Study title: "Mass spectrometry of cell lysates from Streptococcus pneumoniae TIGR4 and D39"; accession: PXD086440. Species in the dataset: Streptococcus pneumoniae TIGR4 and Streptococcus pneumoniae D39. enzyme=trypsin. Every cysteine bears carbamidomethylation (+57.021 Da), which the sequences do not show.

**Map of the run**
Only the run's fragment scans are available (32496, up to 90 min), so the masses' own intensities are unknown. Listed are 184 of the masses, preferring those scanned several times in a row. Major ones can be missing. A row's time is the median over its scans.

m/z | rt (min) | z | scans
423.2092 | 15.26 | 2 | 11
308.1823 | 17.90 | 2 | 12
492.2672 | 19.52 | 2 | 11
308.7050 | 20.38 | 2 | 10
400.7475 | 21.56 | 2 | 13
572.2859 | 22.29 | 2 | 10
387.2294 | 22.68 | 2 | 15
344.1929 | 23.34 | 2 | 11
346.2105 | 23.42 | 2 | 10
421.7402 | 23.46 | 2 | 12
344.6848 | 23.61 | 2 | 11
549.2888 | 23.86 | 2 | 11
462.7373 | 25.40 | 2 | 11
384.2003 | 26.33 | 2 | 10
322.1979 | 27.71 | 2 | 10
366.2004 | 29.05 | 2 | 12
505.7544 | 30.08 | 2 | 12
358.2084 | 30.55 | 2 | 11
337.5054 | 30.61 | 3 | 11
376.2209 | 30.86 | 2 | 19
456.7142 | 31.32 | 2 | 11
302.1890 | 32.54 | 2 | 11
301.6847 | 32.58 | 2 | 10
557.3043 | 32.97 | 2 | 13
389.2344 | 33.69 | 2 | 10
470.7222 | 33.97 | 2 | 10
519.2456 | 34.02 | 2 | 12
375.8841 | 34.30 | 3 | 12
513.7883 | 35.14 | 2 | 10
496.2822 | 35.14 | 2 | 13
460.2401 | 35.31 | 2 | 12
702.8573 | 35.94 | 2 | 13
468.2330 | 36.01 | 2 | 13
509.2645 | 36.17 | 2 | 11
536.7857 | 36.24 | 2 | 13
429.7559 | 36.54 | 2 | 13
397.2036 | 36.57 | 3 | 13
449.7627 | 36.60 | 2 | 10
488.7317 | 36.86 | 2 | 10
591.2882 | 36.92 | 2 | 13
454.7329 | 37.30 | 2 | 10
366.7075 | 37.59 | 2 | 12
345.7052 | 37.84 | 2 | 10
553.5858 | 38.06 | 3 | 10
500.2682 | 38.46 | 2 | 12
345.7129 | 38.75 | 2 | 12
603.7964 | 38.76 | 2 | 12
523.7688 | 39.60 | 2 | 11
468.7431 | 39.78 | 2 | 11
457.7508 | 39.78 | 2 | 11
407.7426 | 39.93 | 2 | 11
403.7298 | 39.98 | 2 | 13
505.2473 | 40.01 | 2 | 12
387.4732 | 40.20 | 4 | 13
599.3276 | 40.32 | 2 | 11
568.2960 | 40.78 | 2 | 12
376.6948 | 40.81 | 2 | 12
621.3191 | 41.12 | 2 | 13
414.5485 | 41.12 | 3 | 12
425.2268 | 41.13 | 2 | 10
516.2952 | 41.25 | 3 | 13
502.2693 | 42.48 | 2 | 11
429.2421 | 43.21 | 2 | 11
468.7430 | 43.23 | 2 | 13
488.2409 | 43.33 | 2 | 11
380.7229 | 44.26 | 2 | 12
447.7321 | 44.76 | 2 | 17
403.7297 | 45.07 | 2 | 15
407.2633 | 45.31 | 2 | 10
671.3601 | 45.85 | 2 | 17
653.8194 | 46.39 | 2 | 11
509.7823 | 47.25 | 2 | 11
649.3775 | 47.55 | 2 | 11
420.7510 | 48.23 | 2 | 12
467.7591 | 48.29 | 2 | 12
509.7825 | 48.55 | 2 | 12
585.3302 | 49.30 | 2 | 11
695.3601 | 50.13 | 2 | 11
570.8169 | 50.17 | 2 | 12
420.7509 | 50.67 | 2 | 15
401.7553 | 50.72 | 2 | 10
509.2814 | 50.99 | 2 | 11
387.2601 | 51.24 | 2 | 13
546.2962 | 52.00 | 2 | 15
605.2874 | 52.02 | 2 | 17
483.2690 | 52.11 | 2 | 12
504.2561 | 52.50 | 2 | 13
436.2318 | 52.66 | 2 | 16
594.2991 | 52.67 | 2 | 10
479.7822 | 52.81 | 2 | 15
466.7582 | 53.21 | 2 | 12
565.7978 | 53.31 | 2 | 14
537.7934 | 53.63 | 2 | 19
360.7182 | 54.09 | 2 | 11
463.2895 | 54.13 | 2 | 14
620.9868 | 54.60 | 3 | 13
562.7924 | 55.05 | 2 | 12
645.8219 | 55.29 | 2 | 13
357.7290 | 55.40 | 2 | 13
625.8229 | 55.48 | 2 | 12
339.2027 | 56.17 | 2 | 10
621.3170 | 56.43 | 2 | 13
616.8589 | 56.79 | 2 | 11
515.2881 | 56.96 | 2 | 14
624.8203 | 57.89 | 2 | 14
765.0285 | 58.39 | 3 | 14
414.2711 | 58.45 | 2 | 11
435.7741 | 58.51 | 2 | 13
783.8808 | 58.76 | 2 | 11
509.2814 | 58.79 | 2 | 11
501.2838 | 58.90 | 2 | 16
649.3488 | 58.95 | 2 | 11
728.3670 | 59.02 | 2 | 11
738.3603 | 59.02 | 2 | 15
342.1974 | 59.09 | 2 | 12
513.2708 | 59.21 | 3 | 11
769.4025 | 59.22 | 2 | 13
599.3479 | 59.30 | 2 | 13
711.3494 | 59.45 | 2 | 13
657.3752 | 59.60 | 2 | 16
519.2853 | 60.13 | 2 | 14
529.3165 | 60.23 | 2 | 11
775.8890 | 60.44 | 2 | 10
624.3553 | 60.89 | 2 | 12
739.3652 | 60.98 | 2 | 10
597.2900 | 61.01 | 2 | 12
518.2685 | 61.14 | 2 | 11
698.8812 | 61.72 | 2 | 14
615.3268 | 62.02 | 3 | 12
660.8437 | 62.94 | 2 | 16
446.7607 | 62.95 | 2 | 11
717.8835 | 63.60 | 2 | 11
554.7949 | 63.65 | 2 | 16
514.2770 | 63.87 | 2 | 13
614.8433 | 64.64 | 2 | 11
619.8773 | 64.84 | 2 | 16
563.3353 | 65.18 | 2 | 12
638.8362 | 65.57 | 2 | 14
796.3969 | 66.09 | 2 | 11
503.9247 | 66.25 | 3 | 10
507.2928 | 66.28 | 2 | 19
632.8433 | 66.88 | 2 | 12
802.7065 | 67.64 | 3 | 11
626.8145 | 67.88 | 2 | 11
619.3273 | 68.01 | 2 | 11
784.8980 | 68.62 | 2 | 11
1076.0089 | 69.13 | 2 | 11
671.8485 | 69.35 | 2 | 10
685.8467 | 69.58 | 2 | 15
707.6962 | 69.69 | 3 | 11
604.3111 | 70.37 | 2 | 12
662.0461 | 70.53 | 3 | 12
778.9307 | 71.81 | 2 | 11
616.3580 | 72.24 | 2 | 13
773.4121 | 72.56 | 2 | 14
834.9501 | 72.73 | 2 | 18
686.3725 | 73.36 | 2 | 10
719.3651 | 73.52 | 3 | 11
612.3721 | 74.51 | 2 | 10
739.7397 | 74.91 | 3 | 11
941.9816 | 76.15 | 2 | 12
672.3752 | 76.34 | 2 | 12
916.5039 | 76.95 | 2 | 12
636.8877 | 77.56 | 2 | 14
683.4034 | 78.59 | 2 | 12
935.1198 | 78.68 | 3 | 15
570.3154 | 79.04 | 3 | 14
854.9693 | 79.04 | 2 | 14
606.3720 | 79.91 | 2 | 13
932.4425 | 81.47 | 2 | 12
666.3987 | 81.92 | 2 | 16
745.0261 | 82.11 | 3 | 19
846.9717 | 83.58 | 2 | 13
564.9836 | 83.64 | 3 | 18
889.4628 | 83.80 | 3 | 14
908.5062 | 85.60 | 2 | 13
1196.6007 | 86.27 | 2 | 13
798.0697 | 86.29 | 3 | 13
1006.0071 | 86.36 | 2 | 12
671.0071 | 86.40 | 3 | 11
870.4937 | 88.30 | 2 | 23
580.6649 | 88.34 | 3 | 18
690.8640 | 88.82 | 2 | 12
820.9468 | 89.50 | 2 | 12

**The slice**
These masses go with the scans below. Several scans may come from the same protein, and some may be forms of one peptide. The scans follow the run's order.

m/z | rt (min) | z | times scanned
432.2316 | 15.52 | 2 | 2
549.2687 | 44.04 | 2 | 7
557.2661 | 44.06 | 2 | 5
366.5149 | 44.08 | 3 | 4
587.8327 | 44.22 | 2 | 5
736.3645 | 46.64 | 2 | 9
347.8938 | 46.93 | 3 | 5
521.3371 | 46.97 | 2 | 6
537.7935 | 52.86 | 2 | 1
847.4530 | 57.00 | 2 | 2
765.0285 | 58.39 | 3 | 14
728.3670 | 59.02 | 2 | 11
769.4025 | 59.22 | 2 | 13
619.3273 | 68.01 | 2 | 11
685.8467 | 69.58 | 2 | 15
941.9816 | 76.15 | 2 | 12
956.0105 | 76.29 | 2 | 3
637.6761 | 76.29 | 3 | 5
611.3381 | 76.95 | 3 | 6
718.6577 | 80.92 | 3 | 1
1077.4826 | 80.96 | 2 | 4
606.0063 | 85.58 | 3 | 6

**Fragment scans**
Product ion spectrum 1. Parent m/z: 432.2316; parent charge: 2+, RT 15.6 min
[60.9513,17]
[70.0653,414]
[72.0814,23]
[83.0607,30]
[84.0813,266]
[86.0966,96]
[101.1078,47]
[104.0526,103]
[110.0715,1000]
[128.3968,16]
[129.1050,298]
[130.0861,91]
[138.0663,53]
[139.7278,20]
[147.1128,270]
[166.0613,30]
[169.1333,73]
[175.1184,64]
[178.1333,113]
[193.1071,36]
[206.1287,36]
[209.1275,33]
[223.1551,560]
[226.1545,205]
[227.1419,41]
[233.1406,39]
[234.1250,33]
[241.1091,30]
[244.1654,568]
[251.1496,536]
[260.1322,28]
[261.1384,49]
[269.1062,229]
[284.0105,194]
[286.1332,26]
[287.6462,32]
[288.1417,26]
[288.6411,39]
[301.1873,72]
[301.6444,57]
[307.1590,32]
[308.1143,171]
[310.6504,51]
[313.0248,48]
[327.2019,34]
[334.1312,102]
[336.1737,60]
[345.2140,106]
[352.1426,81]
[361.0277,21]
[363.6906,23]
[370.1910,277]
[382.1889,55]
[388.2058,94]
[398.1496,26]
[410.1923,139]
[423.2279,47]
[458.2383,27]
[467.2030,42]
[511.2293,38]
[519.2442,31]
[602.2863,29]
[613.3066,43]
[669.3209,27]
Proposed peptide: HLHMTPK (almost certain)
From: Pyruvate oxidase (spxB, Q54970)
Peak assignments: 147.1128 is y1, 244.1654 is y2, 345.2140 is y3, 613.3066 is y5, 307.1590 is y5++, 251.1496 is b2, 388.2058 is b3, 519.2442 is b4, 260.1322 is b4++, 310.6504 is b5++, 130.0861 is y1-NH3, 226.1545 is y2-H2O, 227.1419 is y2-NH3, 327.2019 is y3-H2O, 458.2383 is y4-H2O, 233.1406 is b2-H2O, 602.2863 is b5-H2O, 301.6444 is b5-H2O++, 223.1551 is a2, 423.2279 is parent-H2O++, 241.1091 is HM-CO internal, 269.1062 is HM internal, 382.1889 is LHM internal, 467.2030 is HMTP internal, 70.0653 is Imm-P, 84.0813 is Imm-K-NH3, 86.0966 is Imm-L/I, 101.1078 is Imm-K, 104.0526 is Imm-M, 110.0715 is Imm-H

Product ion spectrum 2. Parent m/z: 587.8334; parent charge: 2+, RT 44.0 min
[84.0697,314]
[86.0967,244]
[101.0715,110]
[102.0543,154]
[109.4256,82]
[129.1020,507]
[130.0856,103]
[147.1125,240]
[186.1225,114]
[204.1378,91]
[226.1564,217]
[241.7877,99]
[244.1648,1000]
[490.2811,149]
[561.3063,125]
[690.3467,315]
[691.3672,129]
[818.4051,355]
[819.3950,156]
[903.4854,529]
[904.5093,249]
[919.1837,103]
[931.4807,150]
Proposed peptide: RVAYAEQLPK (almost certain)
From: Pyruvate oxidase (spxB, Q54970)
Peak assignments: 147.1125 is y1, 244.1648 is y2, 490.2811 is b4, 561.3063 is b5, 690.3467 is b6, 818.4051 is b7, 931.4807 is b8, 129.1020 is y1-H2O, 130.0856 is y1-NH3, 86.0967 is Imm-L/I, 101.0715 is Imm-Q, 102.0543 is Imm-E

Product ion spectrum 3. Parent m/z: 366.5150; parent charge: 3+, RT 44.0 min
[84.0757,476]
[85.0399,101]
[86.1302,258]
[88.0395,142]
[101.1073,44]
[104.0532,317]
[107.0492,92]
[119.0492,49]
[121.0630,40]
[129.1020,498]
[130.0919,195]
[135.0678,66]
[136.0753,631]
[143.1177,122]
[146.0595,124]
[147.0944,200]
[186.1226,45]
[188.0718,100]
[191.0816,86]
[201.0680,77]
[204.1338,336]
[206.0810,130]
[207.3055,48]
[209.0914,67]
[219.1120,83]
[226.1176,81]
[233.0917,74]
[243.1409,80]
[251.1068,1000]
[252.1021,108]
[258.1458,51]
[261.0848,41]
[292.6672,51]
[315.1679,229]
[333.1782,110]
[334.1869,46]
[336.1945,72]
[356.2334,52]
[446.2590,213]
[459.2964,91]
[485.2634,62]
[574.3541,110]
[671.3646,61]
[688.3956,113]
Proposed peptide: DYMNKLEGK (almost certain)
From: Pyruvate oxidase (spxB, Q54970)
Peak assignments: 204.1338 is y2, 333.1782 is y3, 446.2590 is y4, 574.3541 is y5, 688.3956 is y6, 129.1020 is y1-H2O, 186.1226 is y2-H2O, 315.1679 is y3-H2O, 671.3646 is y6-NH3, 261.0848 is b2-H2O, 88.0395 is a1, 101.1073 is Imm-K, 104.0532 is Imm-M, 136.0753 is Imm-Y

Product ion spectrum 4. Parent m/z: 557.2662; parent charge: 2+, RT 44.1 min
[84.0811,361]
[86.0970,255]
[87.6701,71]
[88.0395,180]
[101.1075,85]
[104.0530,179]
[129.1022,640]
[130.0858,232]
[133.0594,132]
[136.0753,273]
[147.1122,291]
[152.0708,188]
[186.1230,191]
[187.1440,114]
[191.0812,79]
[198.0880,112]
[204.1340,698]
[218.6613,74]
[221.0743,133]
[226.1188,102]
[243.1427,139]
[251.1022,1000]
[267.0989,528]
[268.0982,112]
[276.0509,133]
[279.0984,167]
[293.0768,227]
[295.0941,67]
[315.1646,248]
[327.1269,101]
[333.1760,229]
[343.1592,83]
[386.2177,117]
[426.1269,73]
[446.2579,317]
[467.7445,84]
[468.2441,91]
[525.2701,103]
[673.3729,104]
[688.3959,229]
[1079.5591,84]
Against scan 3, the neutral mass is about 15.99 Da heavier. Shared peaks include that scan's y2, y3, y4 and y6.
Proposed peptide: DYM(+15.99)NKLEGK (almost certain)
From: Pyruvate oxidase (spxB, Q54970)
Peak assignments: 147.1122 is y1, 204.1340 is y2, 333.1760 is y3, 446.2579 is y4, 688.3959 is y6, 279.0984 is b2, 426.1269 is b3, 129.1022 is y1-H2O, 130.0858 is y1-NH3, 186.1230 is y2-H2O, 315.1646 is y3-H2O, 88.0395 is a1, 251.1022 is a2, 243.1427 is NK internal, 84.0811 is Imm-K-NH3, 86.0970 is Imm-L/I, 101.1075 is Imm-K, 104.0530 is Imm-M, 136.0753 is Imm-Y

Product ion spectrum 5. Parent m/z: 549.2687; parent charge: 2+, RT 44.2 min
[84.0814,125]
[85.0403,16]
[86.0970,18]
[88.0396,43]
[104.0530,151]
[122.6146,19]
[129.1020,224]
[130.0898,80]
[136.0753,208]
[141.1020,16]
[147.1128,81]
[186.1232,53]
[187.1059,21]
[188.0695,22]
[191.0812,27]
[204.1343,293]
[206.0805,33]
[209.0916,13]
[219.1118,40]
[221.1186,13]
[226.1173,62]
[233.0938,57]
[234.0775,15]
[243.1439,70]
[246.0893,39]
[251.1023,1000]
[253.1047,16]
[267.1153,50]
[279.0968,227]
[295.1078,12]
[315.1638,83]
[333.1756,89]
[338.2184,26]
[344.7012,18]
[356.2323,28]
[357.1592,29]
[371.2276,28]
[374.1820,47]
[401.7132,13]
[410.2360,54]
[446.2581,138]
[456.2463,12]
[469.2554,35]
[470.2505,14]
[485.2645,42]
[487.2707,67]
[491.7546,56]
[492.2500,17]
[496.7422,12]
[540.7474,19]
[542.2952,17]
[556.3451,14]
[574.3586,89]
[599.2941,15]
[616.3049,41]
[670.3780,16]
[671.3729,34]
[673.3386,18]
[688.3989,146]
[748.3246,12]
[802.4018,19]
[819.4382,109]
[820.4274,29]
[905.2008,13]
The same neutral mass as scan 3, in a different charge state and at about the same time. The peaks in common include scan 3's y2, y3, y4, y5 and y6.
Proposed peptide: DYMNKLEGK (almost certain)
From: Pyruvate oxidase (spxB, Q54970)
Peak assignments: 147.1128 is y1, 204.1343 is y2, 333.1756 is y3, 446.2581 is y4, 574.3586 is y5, 688.3989 is y6, 344.7012 is y6++, 819.4382 is y7, 491.7546 is y8++, 279.0968 is b2, 129.1020 is y1-H2O, 186.1232 is y2-H2O, 187.1059 is y2-NH3, 315.1638 is y3-H2O, 556.3451 is y5-H2O, 671.3729 is y6-NH3, 401.7132 is y7-NH3++, 374.1820 is b6-H2O++, 88.0396 is a1, 251.1023 is a2, 243.1439 is NK internal, 246.0893 is MN internal, 371.2276 is KLE internal, 487.2707 is MNKL internal, 84.0814 is Imm-K-NH3, 86.0970 is Imm-L/I, 104.0530 is Imm-M, 136.0753 is Imm-Y

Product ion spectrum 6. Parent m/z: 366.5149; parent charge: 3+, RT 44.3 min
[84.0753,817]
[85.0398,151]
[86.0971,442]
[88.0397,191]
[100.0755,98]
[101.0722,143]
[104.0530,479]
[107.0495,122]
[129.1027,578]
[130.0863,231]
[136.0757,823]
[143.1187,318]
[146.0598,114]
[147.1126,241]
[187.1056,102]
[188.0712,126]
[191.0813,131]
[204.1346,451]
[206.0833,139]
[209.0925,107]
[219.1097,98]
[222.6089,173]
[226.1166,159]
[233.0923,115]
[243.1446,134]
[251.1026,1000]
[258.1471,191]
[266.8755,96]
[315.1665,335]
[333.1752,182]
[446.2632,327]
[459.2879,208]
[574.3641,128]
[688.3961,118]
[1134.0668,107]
The same neutral mass as scan 5, at another charge and at about the same time. The peaks in common include scan 5's y1, y2, y3, y4, y5 and y6.
Proposed peptide: DYMNKLEGK (almost certain)
From: Pyruvate oxidase (spxB, Q54970)
Peak assignments: 147.1126 is y1, 204.1346 is y2, 333.1752 is y3, 446.2632 is y4, 574.3641 is y5, 688.3961 is y6, 129.1027 is y1-H2O, 130.0863 is y1-NH3, 187.1056 is y2-NH3, 315.1665 is y3-H2O, 88.0397 is a1, 251.1026 is a2, 243.1446 is NK internal, 86.0971 is Imm-L/I, 104.0530 is Imm-M, 136.0757 is Imm-Y

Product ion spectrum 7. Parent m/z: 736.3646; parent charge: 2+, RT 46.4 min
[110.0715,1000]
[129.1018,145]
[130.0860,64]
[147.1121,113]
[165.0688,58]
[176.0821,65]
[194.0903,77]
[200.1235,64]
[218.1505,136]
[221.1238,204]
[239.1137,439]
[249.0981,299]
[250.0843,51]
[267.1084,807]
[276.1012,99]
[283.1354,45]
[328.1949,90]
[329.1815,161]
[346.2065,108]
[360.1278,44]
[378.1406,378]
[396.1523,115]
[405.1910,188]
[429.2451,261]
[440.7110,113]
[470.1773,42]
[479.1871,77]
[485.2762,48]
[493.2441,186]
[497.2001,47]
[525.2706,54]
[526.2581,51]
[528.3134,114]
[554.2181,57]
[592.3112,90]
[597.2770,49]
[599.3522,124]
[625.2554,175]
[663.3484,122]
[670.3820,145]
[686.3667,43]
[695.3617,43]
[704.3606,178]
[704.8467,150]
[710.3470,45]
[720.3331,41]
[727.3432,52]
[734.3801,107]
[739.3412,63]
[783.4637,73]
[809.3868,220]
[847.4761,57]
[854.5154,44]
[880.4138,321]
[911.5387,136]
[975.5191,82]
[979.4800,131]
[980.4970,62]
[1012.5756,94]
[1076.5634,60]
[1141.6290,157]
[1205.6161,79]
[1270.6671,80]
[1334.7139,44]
Proposed peptide: HEETGALAAVM(+15.99)QAK (almost certain)
From: Pyruvate oxidase (spxB, Q54970)
Peak assignments: 147.1121 is y1, 218.1505 is y2, 346.2065 is y3, 493.2441 is y4, 592.3112 is y5, 663.3484 is y6, 734.3801 is y7, 847.4761 is y8, 975.5191 is y10, 1076.5634 is y11, 1205.6161 is y12, 267.1084 is b2, 396.1523 is b3, 497.2001 is b4, 554.2181 is b5, 625.2554 is b6, 809.3868 is b8, 405.1910 is b8++, 880.4138 is b9, 440.7110 is b9++, 979.4800 is b10, 129.1018 is y1-H2O, 130.0860 is y1-NH3, 328.1949 is y3-H2O, 329.1815 is y3-NH3, 429.2451 is y4-CH4SO, 528.3134 is y5-CH4SO, 599.3522 is y6-CH4SO, 670.3820 is y7-CH4SO, 1012.5756 is y11-CH4SO, 1270.6671 is y13-CH4SO, 249.0981 is b2-H2O, 378.1406 is b3-H2O, 479.1871 is b4-H2O, 720.3331 is b7-H2O, 239.1137 is a2, 704.3606 is parent-CH4SO++, 276.1012 is M(+15.99)Q internal, 110.0715 is Imm-H

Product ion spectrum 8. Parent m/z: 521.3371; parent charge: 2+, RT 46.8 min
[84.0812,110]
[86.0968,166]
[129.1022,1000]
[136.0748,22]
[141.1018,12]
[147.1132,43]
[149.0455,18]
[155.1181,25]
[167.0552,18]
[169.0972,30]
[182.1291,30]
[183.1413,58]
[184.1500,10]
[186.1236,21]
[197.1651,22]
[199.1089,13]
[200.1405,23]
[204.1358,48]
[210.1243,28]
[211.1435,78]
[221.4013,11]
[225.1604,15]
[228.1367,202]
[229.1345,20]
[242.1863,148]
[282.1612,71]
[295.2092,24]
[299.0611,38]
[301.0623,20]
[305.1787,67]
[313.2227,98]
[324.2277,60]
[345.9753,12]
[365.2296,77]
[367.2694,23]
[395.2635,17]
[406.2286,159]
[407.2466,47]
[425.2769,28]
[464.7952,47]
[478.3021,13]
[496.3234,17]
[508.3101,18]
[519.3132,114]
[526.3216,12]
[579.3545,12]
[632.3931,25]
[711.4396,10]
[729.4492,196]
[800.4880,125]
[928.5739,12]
Proposed peptide: IKAPIITTGK (almost certain)
From: Pyruvate oxidase (spxB, Q54970)
Peak assignments: 147.1132 is y1, 204.1358 is y2, 305.1787 is y3, 406.2286 is y4, 519.3132 is y5, 632.3931 is y6, 729.4492 is y7, 365.2296 is y7++, 800.4880 is y8, 928.5739 is y9, 464.7952 is y9++, 242.1863 is b2, 313.2227 is b3, 129.1022 is y1-H2O, 186.1236 is y2-H2O, 711.4396 is y7-H2O, 225.1604 is b2-NH3, 295.2092 is b3-H2O, 324.2277 is PII internal, 395.2635 is APII internal, 425.2769 is PIIT internal, 526.3216 is PIITT internal, 84.0812 is Imm-K-NH3, 86.0968 is Imm-L/I

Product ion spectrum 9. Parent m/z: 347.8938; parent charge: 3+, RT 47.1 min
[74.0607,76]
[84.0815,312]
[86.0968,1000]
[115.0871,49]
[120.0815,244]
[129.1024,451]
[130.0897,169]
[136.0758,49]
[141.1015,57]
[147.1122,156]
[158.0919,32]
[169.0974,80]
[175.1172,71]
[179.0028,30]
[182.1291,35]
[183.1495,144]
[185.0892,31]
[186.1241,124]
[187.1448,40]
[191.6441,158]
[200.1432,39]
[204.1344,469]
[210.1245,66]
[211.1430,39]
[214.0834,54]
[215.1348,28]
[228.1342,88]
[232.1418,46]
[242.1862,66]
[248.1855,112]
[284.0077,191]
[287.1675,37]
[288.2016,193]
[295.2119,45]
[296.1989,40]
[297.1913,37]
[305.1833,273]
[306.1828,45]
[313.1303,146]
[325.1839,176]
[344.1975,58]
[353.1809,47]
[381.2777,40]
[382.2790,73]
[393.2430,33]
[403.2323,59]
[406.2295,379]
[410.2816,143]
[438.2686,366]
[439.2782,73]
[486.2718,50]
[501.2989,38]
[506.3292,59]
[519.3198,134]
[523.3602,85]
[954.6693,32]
The same neutral mass as scan 8, in a different charge state and at about the same time. The peaks in common include that scan's b2, y1, y2, y3, y4 and y5.
Proposed peptide: IKAPIITTGK (almost certain)
From: Pyruvate oxidase (spxB, Q54970)
Peak assignments: 147.1122 is y1, 74.0607 is y1++, 204.1344 is y2, 305.1833 is y3, 406.2295 is y4, 519.3198 is y5, 242.1862 is b2, 410.2816 is b4, 523.3602 is b5, 129.1024 is y1-H2O, 186.1241 is y2-H2O, 287.1675 is y3-H2O, 501.2989 is y5-H2O, 295.2119 is b3-H2O, 296.1989 is b3-NH3, 393.2430 is b4-NH3, 506.3292 is b5-NH3, 439.2782 is b9-H2O++, 382.2790 is a4, 141.1015 is AP-CO internal, 169.0974 is AP internal, 183.1495 is PI-CO internal, 211.1430 is PI internal, 297.1913 is KAP internal, 84.0815 is Imm-K-NH3, 86.0968 is Imm-L/I

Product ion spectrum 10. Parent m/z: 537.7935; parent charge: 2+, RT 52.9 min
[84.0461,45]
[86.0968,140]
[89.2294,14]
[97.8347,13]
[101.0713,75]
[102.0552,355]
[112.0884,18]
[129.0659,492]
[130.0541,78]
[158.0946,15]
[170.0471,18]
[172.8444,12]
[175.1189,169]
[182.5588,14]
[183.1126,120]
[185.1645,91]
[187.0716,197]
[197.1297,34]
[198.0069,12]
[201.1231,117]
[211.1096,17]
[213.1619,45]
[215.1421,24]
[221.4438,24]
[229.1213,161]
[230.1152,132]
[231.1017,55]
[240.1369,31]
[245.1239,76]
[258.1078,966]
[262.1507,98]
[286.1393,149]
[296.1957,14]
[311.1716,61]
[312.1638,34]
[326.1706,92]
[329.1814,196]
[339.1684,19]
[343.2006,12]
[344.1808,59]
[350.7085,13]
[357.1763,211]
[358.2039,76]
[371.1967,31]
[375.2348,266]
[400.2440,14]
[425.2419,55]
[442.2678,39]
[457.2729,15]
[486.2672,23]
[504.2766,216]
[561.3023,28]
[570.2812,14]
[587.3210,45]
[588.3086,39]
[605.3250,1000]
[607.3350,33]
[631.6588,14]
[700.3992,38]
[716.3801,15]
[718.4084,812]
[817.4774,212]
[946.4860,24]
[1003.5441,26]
Proposed peptide: AGEVITELSR (almost certain)
From: Pyruvate oxidase (spxB, Q54970)
Peak assignments: 175.1189 is y1, 262.1507 is y2, 375.2348 is y3, 504.2766 is y4, 605.3250 is y5, 718.4084 is y6, 817.4774 is y7, 1003.5441 is y9, 129.0659 is b2, 258.1078 is b3, 357.1763 is b4, 158.0946 is y1-NH3, 245.1239 is y2-NH3, 486.2672 is y4-H2O, 700.3992 is y6-H2O, 339.1684 is b4-H2O, 101.0713 is a2, 230.1152 is a3, 329.1814 is a4, 183.1126 is LS-H2O internal, 187.0716 is GE internal, 201.1231 is LS internal, 286.1393 is GEV internal, 326.1706 is ITE-H2O internal, 344.1808 is ITE internal, 86.0968 is Imm-L/I, 102.0552 is Imm-E, 112.0884 is Imm-R-NH3

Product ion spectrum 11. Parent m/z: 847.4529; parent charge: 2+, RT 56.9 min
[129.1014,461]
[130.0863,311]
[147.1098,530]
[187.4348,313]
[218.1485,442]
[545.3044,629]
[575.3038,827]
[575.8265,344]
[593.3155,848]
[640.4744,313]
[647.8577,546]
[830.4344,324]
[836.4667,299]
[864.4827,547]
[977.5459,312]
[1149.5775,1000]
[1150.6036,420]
Proposed peptide: RHALDASILGDAGQAAK (highly likely)
From: Pyruvate oxidase (spxB, Q54970)
Peak assignments: 218.1485 is y2, 545.3044 is y6, 830.4344 is y9, 593.3155 is b5, 977.5459 is b9, 575.3038 is b11++, 129.1014 is y1-H2O, 130.0863 is y1-NH3

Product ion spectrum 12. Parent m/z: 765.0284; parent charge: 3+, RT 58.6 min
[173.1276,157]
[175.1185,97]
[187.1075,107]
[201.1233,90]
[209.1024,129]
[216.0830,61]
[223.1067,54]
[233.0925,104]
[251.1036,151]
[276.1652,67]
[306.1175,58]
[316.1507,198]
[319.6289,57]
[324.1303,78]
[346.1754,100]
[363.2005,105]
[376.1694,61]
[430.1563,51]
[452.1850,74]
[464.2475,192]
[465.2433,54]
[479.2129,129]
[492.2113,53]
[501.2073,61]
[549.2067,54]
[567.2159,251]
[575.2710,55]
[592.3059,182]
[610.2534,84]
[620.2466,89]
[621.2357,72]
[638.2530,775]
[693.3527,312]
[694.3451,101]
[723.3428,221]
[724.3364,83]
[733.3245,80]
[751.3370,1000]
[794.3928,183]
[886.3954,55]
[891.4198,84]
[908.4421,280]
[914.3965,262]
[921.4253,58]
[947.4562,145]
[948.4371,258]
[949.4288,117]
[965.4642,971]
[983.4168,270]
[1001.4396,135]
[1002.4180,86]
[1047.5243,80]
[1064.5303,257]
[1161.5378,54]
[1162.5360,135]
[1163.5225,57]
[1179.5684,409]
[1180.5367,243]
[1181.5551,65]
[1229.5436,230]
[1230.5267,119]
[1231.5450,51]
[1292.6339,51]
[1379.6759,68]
Proposed peptide: HADQDAIYSIDVGNTTQTSTR (almost certain)
From: Pyruvate oxidase (spxB, Q54970)
Peak assignments: 175.1185 is y1, 276.1652 is y2, 363.2005 is y3, 464.2475 is y4, 592.3059 is y5, 693.3527 is y6, 794.3928 is y7, 908.4421 is y8, 965.4642 is y9, 1064.5303 is y10, 1179.5684 is y11, 1292.6339 is y12, 1379.6759 is y13, 209.1024 is b2, 324.1303 is b3, 452.1850 is b4, 567.2159 is b5, 638.2530 is b6, 319.6289 is b6++, 751.3370 is b7, 376.1694 is b7++, 914.3965 is b8, 1001.4396 is b9, 1229.5436 is b11, 346.1754 is y3-NH3, 575.2710 is y5-NH3, 891.4198 is y8-NH3, 947.4562 is y9-H2O, 948.4371 is y9-NH3, 1161.5378 is y11-H2O, 1162.5360 is y11-NH3, 306.1175 is b3-H2O, 549.2067 is b5-H2O, 620.2466 is b6-H2O, 621.2357 is b6-NH3, 733.3245 is b7-H2O, 983.4168 is b9-H2O, 492.2113 is b9-H2O++, 610.2534 is a6, 723.3428 is a7, 173.1276 is SI-CO internal, 201.1233 is SI internal, 223.1067 is YS-CO internal, 233.0925 is YS-H2O internal, 251.1036 is YS internal, 316.1507 is SID internal, 430.1563 is ADQD internal, 479.2129 is YSID internal

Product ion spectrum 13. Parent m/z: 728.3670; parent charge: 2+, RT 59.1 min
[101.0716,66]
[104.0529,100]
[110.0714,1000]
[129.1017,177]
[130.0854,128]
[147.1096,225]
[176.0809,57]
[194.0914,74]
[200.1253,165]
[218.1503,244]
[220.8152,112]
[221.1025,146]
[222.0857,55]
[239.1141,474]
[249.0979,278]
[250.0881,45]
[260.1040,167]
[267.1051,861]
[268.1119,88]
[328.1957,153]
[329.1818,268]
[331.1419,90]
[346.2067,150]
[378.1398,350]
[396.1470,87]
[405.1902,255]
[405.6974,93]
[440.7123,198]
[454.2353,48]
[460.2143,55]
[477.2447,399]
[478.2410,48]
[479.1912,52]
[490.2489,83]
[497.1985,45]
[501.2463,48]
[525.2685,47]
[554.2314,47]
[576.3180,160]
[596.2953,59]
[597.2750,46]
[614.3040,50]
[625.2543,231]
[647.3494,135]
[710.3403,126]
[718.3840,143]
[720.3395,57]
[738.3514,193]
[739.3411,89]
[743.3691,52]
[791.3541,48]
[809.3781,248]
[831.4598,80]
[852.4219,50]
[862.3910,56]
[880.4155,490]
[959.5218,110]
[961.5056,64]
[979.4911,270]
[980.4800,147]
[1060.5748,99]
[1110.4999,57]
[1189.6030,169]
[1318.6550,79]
Relative to scan 7, the neutral mass is about 16.00 Da lighter. Recurring here: that scan's b8, b8++, b9, b9++, b10, y1, y2 and y3. Shifted by that mass: scan 7's y4 to 477.2447, y5 to 576.3180, y6 to 647.3494, y7 to 718.3840, y10 to 959.5218.
Proposed peptide: HEETGALAAVMQAK (almost certain)
From: Pyruvate oxidase (spxB, Q54970)
Peak assignments: 147.1096 is y1, 218.1503 is y2, 346.2067 is y3, 477.2447 is y4, 576.3180 is y5, 647.3494 is y6, 718.3840 is y7, 831.4598 is y8, 959.5218 is y10, 1060.5748 is y11, 1189.6030 is y12, 1318.6550 is y13, 267.1051 is b2, 396.1470 is b3, 497.1985 is b4, 554.2314 is b5, 625.2543 is b6, 738.3514 is b7, 809.3781 is b8, 405.1902 is b8++, 880.4155 is b9, 440.7123 is b9++, 979.4911 is b10, 490.2489 is b10++, 1110.4999 is b11, 129.1017 is y1-H2O, 130.0854 is y1-NH3, 328.1957 is y3-H2O, 329.1818 is y3-NH3, 460.2143 is y4-NH3, 249.0979 is b2-H2O, 378.1398 is b3-H2O, 479.1912 is b4-H2O, 720.3395 is b7-H2O, 791.3541 is b8-H2O, 862.3910 is b9-H2O, 239.1141 is a2, 710.3403 is a7, 852.4219 is a9, 260.1040 is MQ internal, 331.1419 is MQA internal, 101.0716 is Imm-Q, 104.0529 is Imm-M, 110.0714 is Imm-H

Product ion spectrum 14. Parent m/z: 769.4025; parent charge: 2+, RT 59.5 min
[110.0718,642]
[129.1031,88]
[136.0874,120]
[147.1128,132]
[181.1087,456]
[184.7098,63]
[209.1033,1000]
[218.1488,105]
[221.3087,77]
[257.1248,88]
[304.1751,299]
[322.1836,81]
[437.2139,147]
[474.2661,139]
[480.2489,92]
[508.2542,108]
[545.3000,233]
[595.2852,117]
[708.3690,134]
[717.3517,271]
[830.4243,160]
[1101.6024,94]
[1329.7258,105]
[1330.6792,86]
Against scan 11, the neutral mass is about 156.10 Da lighter. The peaks in common include that scan's y2, y6 and y9. Shifted by that mass: scan 11's b5 to 437.2139 (b4 here).
Proposed peptide: HALDASILGDAGQAAK (almost certain)
From: Pyruvate oxidase (spxB, Q54970)
Peak assignments: 147.1128 is y1, 218.1488 is y2, 474.2661 is y5, 545.3000 is y6, 717.3517 is y8, 830.4243 is y9, 1101.6024 is y12, 1329.7258 is y14, 209.1033 is b2, 322.1836 is b3, 437.2139 is b4, 508.2542 is b5, 595.2852 is b6, 708.3690 is b7, 129.1031 is y1-H2O, 304.1751 is b3-H2O, 181.1087 is a2, 257.1248 is AGQ internal, 110.0718 is Imm-H

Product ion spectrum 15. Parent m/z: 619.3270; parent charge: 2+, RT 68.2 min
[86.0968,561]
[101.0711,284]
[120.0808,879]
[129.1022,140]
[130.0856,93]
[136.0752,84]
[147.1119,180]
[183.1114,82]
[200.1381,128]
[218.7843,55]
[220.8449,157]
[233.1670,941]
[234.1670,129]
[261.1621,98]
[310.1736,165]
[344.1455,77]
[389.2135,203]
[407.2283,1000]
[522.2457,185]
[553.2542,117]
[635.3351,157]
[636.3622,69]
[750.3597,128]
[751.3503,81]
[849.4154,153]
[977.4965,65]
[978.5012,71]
Proposed peptide: FIQVDIDPYK (almost certain)
From: Pyruvate oxidase (spxB, Q54970)
Peak assignments: 147.1119 is y1, 310.1736 is y2, 407.2283 is y3, 522.2457 is y4, 635.3351 is y5, 750.3597 is y6, 849.4154 is y7, 977.4965 is y8, 261.1621 is b2, 389.2135 is b3, 129.1022 is y1-H2O, 130.0856 is y1-NH3, 233.1670 is a2, 344.1455 is DID internal, 86.0968 is Imm-L/I, 101.0711 is Imm-Q, 120.0808 is Imm-F, 136.0752 is Imm-Y, 978.5012 is y8 M+1

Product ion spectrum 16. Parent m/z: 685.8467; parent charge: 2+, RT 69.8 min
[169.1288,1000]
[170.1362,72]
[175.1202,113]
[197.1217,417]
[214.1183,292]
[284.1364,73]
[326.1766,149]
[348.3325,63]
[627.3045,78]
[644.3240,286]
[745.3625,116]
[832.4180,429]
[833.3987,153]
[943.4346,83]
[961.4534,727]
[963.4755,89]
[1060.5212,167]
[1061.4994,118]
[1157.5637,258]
Proposed peptide: VNPVESTPWWR (almost certain)
From: Pyruvate oxidase (spxB, Q54970)
Peak assignments: 175.1202 is y1, 644.3240 is y4, 832.4180 is y6, 961.4534 is y7, 1060.5212 is y8, 1157.5637 is y9, 214.1183 is b2, 627.3045 is y4-NH3, 943.4346 is y7-H2O

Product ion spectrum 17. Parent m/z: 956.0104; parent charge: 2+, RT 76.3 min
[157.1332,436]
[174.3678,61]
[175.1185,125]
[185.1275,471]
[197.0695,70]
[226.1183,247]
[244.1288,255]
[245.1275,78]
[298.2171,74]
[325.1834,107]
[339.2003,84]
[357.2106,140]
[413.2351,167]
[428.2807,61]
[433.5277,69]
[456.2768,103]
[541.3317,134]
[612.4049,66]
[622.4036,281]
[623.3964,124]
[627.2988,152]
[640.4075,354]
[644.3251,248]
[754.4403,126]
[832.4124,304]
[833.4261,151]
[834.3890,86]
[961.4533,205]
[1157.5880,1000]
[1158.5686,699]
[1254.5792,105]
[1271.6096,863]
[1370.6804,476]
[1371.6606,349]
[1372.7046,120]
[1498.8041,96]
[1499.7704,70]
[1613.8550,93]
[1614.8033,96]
Relative to scan 16, the neutral mass is about 540.33 Da heavier. Recurring here: scan 16's y1, y4, y6, y7 and y9. Moved by the same mass: that scan's b2 to 754.4403 (b7 here).
Proposed peptide: AILDKVNPVESTPWWR (almost certain)
From: Pyruvate oxidase (spxB, Q54970)
Peak assignments: 175.1185 is y1, 644.3251 is y4, 832.4124 is y6, 961.4533 is y7, 1157.5880 is y9, 1271.6096 is y10, 1370.6804 is y11, 1498.8041 is y12, 185.1275 is b2, 298.2171 is b3, 413.2351 is b4, 541.3317 is b5, 640.4075 is b6, 754.4403 is b7, 627.2988 is y4-NH3, 1254.5792 is y10-NH3, 622.4036 is b6-H2O, 157.1332 is a2, 612.4049 is a6, 244.1288 is DK internal, 357.2106 is LDK internal, 456.2768 is LDKV internal

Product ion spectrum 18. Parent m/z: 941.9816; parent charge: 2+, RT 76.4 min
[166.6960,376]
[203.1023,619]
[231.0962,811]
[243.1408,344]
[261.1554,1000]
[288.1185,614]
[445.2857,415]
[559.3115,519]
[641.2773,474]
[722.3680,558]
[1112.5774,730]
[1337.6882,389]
Proposed peptide: TEGELQLYQVYNAINK (highly likely)
From: Pyruvate oxidase (spxB, Q54970)
Peak assignments: 261.1554 is y2, 445.2857 is y4, 559.3115 is y5, 1112.5774 is y9, 231.0962 is b2, 288.1185 is b3, 641.2773 is b6-NH3, 203.1023 is a2

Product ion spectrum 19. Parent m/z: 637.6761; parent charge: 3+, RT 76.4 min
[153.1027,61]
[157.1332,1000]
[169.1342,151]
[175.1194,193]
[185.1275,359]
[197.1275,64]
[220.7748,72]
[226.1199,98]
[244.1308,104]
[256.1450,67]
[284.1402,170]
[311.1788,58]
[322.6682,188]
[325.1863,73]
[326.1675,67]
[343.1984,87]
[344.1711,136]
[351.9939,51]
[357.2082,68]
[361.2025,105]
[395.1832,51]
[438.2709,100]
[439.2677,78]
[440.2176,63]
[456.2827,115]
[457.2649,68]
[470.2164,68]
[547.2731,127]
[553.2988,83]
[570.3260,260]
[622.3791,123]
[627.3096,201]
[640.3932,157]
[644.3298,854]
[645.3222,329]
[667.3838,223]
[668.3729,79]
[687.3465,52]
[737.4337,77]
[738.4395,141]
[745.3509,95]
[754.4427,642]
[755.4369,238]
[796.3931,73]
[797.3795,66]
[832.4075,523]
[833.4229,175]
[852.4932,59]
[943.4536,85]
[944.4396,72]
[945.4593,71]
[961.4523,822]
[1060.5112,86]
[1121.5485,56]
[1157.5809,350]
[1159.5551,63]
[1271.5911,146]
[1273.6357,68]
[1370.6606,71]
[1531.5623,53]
The same neutral mass as scan 17, at another charge and at about the same time. Shared peaks include that scan's b6, b7, y1, y4, y6, y7, y9 and y11.
Proposed peptide: AILDKVNPVESTPWWR (almost certain)
From: Pyruvate oxidase (spxB, Q54970)
Peak assignments: 175.1194 is y1, 361.2025 is y2, 547.2731 is y3, 644.3298 is y4, 322.6682 is y4++, 832.4075 is y6, 961.4523 is y7, 1060.5112 is y8, 1157.5809 is y9, 1370.6606 is y11, 185.1275 is b2, 640.3932 is b6, 754.4427 is b7, 344.1711 is y2-NH3, 627.3096 is y4-NH3, 943.4536 is y7-H2O, 944.4396 is y7-NH3, 737.4337 is b7-NH3, 157.1332 is a2, 169.1342 is PV-CO internal, 197.1275 is PV internal, 244.1308 is DK internal, 256.1450 is PW-CO internal, 284.1402 is PW internal, 326.1675 is PVE internal, 343.1984 is DKV internal, 439.2677 is KVNP internal, 456.2827 is LDKV internal, 470.2164 is PWW internal

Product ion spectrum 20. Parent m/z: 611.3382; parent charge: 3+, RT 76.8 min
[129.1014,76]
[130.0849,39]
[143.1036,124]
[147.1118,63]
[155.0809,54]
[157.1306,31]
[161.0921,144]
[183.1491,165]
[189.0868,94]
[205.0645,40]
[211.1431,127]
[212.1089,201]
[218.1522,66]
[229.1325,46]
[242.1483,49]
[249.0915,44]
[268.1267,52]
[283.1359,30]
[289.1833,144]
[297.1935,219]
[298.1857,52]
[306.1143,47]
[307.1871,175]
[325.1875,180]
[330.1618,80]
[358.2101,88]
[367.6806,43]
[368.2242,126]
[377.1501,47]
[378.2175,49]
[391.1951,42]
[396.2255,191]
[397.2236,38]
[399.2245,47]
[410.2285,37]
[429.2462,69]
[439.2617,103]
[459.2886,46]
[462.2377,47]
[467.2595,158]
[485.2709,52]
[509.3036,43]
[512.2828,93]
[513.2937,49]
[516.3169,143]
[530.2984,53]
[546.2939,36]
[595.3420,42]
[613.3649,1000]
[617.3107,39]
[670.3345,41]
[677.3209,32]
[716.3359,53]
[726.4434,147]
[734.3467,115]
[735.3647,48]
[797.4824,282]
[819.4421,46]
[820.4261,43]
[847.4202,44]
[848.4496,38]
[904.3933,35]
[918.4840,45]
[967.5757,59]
Proposed peptide: TSPLFATM(+15.99)GIALPGGIAAK (almost certain)
From: Pyruvate oxidase (spxB, Q54970)
Peak assignments: 147.1118 is y1, 218.1522 is y2, 289.1833 is y3, 459.2886 is y5, 516.3169 is y6, 613.3649 is y7, 307.1871 is y7++, 726.4434 is y8, 797.4824 is y9, 967.5757 is y11, 189.0868 is b2, 399.2245 is b4, 546.2939 is b5, 129.1014 is y1-H2O, 130.0849 is y1-NH3, 268.1267 is b3-H2O, 161.0921 is a2, 155.0809 is PG internal, 183.1491 is PL-CO internal, 205.0645 is M(+15.99)G internal, 211.1431 is PL internal, 242.1483 is GIA internal, 249.0915 is TM(+15.99) internal, 325.1875 is LPGG internal, 358.2101 is PLF internal, 377.1501 is ATM(+15.99)G internal, 396.2255 is PGGIA internal, 429.2462 is PLFA internal, 467.2595 is PGGIAA internal, 530.2984 is PLFAT internal

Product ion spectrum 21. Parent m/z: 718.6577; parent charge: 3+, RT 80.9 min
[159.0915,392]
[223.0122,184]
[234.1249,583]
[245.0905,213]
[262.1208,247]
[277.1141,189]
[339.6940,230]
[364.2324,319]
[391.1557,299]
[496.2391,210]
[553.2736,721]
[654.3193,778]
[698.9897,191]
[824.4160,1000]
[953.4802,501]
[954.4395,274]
Proposed peptide: NFEAFEWNYEGLTGSAYR (highly likely)
From: Pyruvate oxidase (spxB, Q54970)
Peak assignments: 553.2736 is y5, 654.3193 is y6, 824.4160 is y8, 953.4802 is y9, 262.1208 is b2, 391.1557 is b3, 245.0905 is b2-NH3, 234.1249 is a2, 159.0915 is Imm-W

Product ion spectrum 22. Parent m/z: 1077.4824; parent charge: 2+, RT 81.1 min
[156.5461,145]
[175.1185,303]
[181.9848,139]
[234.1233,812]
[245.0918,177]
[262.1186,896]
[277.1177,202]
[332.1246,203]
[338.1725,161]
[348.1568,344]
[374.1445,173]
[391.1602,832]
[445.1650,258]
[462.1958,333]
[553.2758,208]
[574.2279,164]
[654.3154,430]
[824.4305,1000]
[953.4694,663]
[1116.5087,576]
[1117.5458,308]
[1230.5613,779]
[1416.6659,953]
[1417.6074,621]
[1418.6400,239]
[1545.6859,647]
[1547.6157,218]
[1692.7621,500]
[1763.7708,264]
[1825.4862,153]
The same neutral mass as scan 21, in a different charge state and at about the same time. Shared peaks include scan 21's b2, b3, y5, y6, y8 and y9.
Proposed peptide: NFEAFEWNYEGLTGSAYR (almost certain)
From: Pyruvate oxidase (spxB, Q54970)
Peak assignments: 175.1185 is y1, 553.2758 is y5, 654.3154 is y6, 824.4305 is y8, 953.4694 is y9, 1230.5613 is y11, 1416.6659 is y12, 1545.6859 is y13, 1692.7621 is y14, 1763.7708 is y15, 262.1186 is b2, 391.1602 is b3, 462.1958 is b4, 245.0918 is b2-NH3, 445.1650 is b4-NH3, 234.1233 is a2, 277.1177 is FE internal, 348.1568 is FEA internal

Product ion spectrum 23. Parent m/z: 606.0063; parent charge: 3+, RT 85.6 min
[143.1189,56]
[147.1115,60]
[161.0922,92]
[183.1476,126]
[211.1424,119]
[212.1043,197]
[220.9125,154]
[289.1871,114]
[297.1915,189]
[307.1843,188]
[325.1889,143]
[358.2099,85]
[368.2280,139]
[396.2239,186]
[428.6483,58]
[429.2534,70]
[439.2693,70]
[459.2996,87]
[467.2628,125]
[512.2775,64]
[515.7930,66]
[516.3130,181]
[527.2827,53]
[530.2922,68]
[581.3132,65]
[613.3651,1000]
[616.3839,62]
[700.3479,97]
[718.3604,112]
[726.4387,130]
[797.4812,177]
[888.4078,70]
Compared with scan 20, the neutral mass is about 16.00 Da lighter. Recurring here: scan 20's y1, y3, y5, y6, y7, y7++, y8 and y9.
Proposed peptide: TSPLFATMGIALPGGIAAK (highly likely)
From: Pyruvate oxidase (spxB, Q54970)
Peak assignments: 147.1115 is y1, 289.1871 is y3, 459.2996 is y5, 516.3130 is y6, 613.3651 is y7, 307.1843 is y7++, 726.4387 is y8, 797.4812 is y9, 718.3604 is b7, 888.4078 is b9-H2O, 161.0922 is a2, 183.1476 is PL-CO internal, 211.1424 is PL internal, 358.2099 is PLF internal, 396.2239 is PGGIA internal, 530.2922 is PLFAT internal

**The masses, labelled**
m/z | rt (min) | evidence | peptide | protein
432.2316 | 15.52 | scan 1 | HLHMTPK | spxB
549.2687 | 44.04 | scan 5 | DYMNKLEGK | spxB
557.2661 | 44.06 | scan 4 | DYM(+15.99)NKLEGK | spxB
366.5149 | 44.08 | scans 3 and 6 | DYMNKLEGK | spxB
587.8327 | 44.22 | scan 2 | RVAYAEQLPK | spxB
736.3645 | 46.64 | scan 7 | HEETGALAAVM(+15.99)QAK | spxB
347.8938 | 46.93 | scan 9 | IKAPIITTGK | spxB
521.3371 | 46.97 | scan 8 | IKAPIITTGK | spxB
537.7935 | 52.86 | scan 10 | AGEVITELSR | spxB
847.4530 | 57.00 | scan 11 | RHALDASILGDAGQAAK | spxB
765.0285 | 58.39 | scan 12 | HADQDAIYSIDVGNTTQTSTR | spxB
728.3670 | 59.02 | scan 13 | HEETGALAAVMQAK | spxB
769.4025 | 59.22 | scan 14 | HALDASILGDAGQAAK | spxB
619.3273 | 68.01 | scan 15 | FIQVDIDPYK | spxB
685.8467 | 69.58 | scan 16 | VNPVESTPWWR | spxB
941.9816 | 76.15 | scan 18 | TEGELQLYQVYNAINK | spxB
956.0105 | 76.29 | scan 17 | AILDKVNPVESTPWWR | spxB
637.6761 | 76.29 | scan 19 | AILDKVNPVESTPWWR | spxB
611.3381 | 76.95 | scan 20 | TSPLFATM(+15.99)GIALPGGIAAK | spxB
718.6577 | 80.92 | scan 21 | NFEAFEWNYEGLTGSAYR | spxB
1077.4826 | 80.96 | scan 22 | NFEAFEWNYEGLTGSAYR | spxB
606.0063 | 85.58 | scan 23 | TSPLFATMGIALPGGIAAK | spxB

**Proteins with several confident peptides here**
- Scans 1, 2, 3, 4, 5, 6, 7, 8, 9, 10, 11, 12, 13, 14, 15, 16, 17, 18, 19, 20, 21, 22 and 23: 15 peptides of Pyruvate oxidase (spxB, Q54970). These scans cover residues 52-65, 133-142, 220-229, 231-258, 296-305, 309-341, 352-404 and 409-427 of its 591 residues.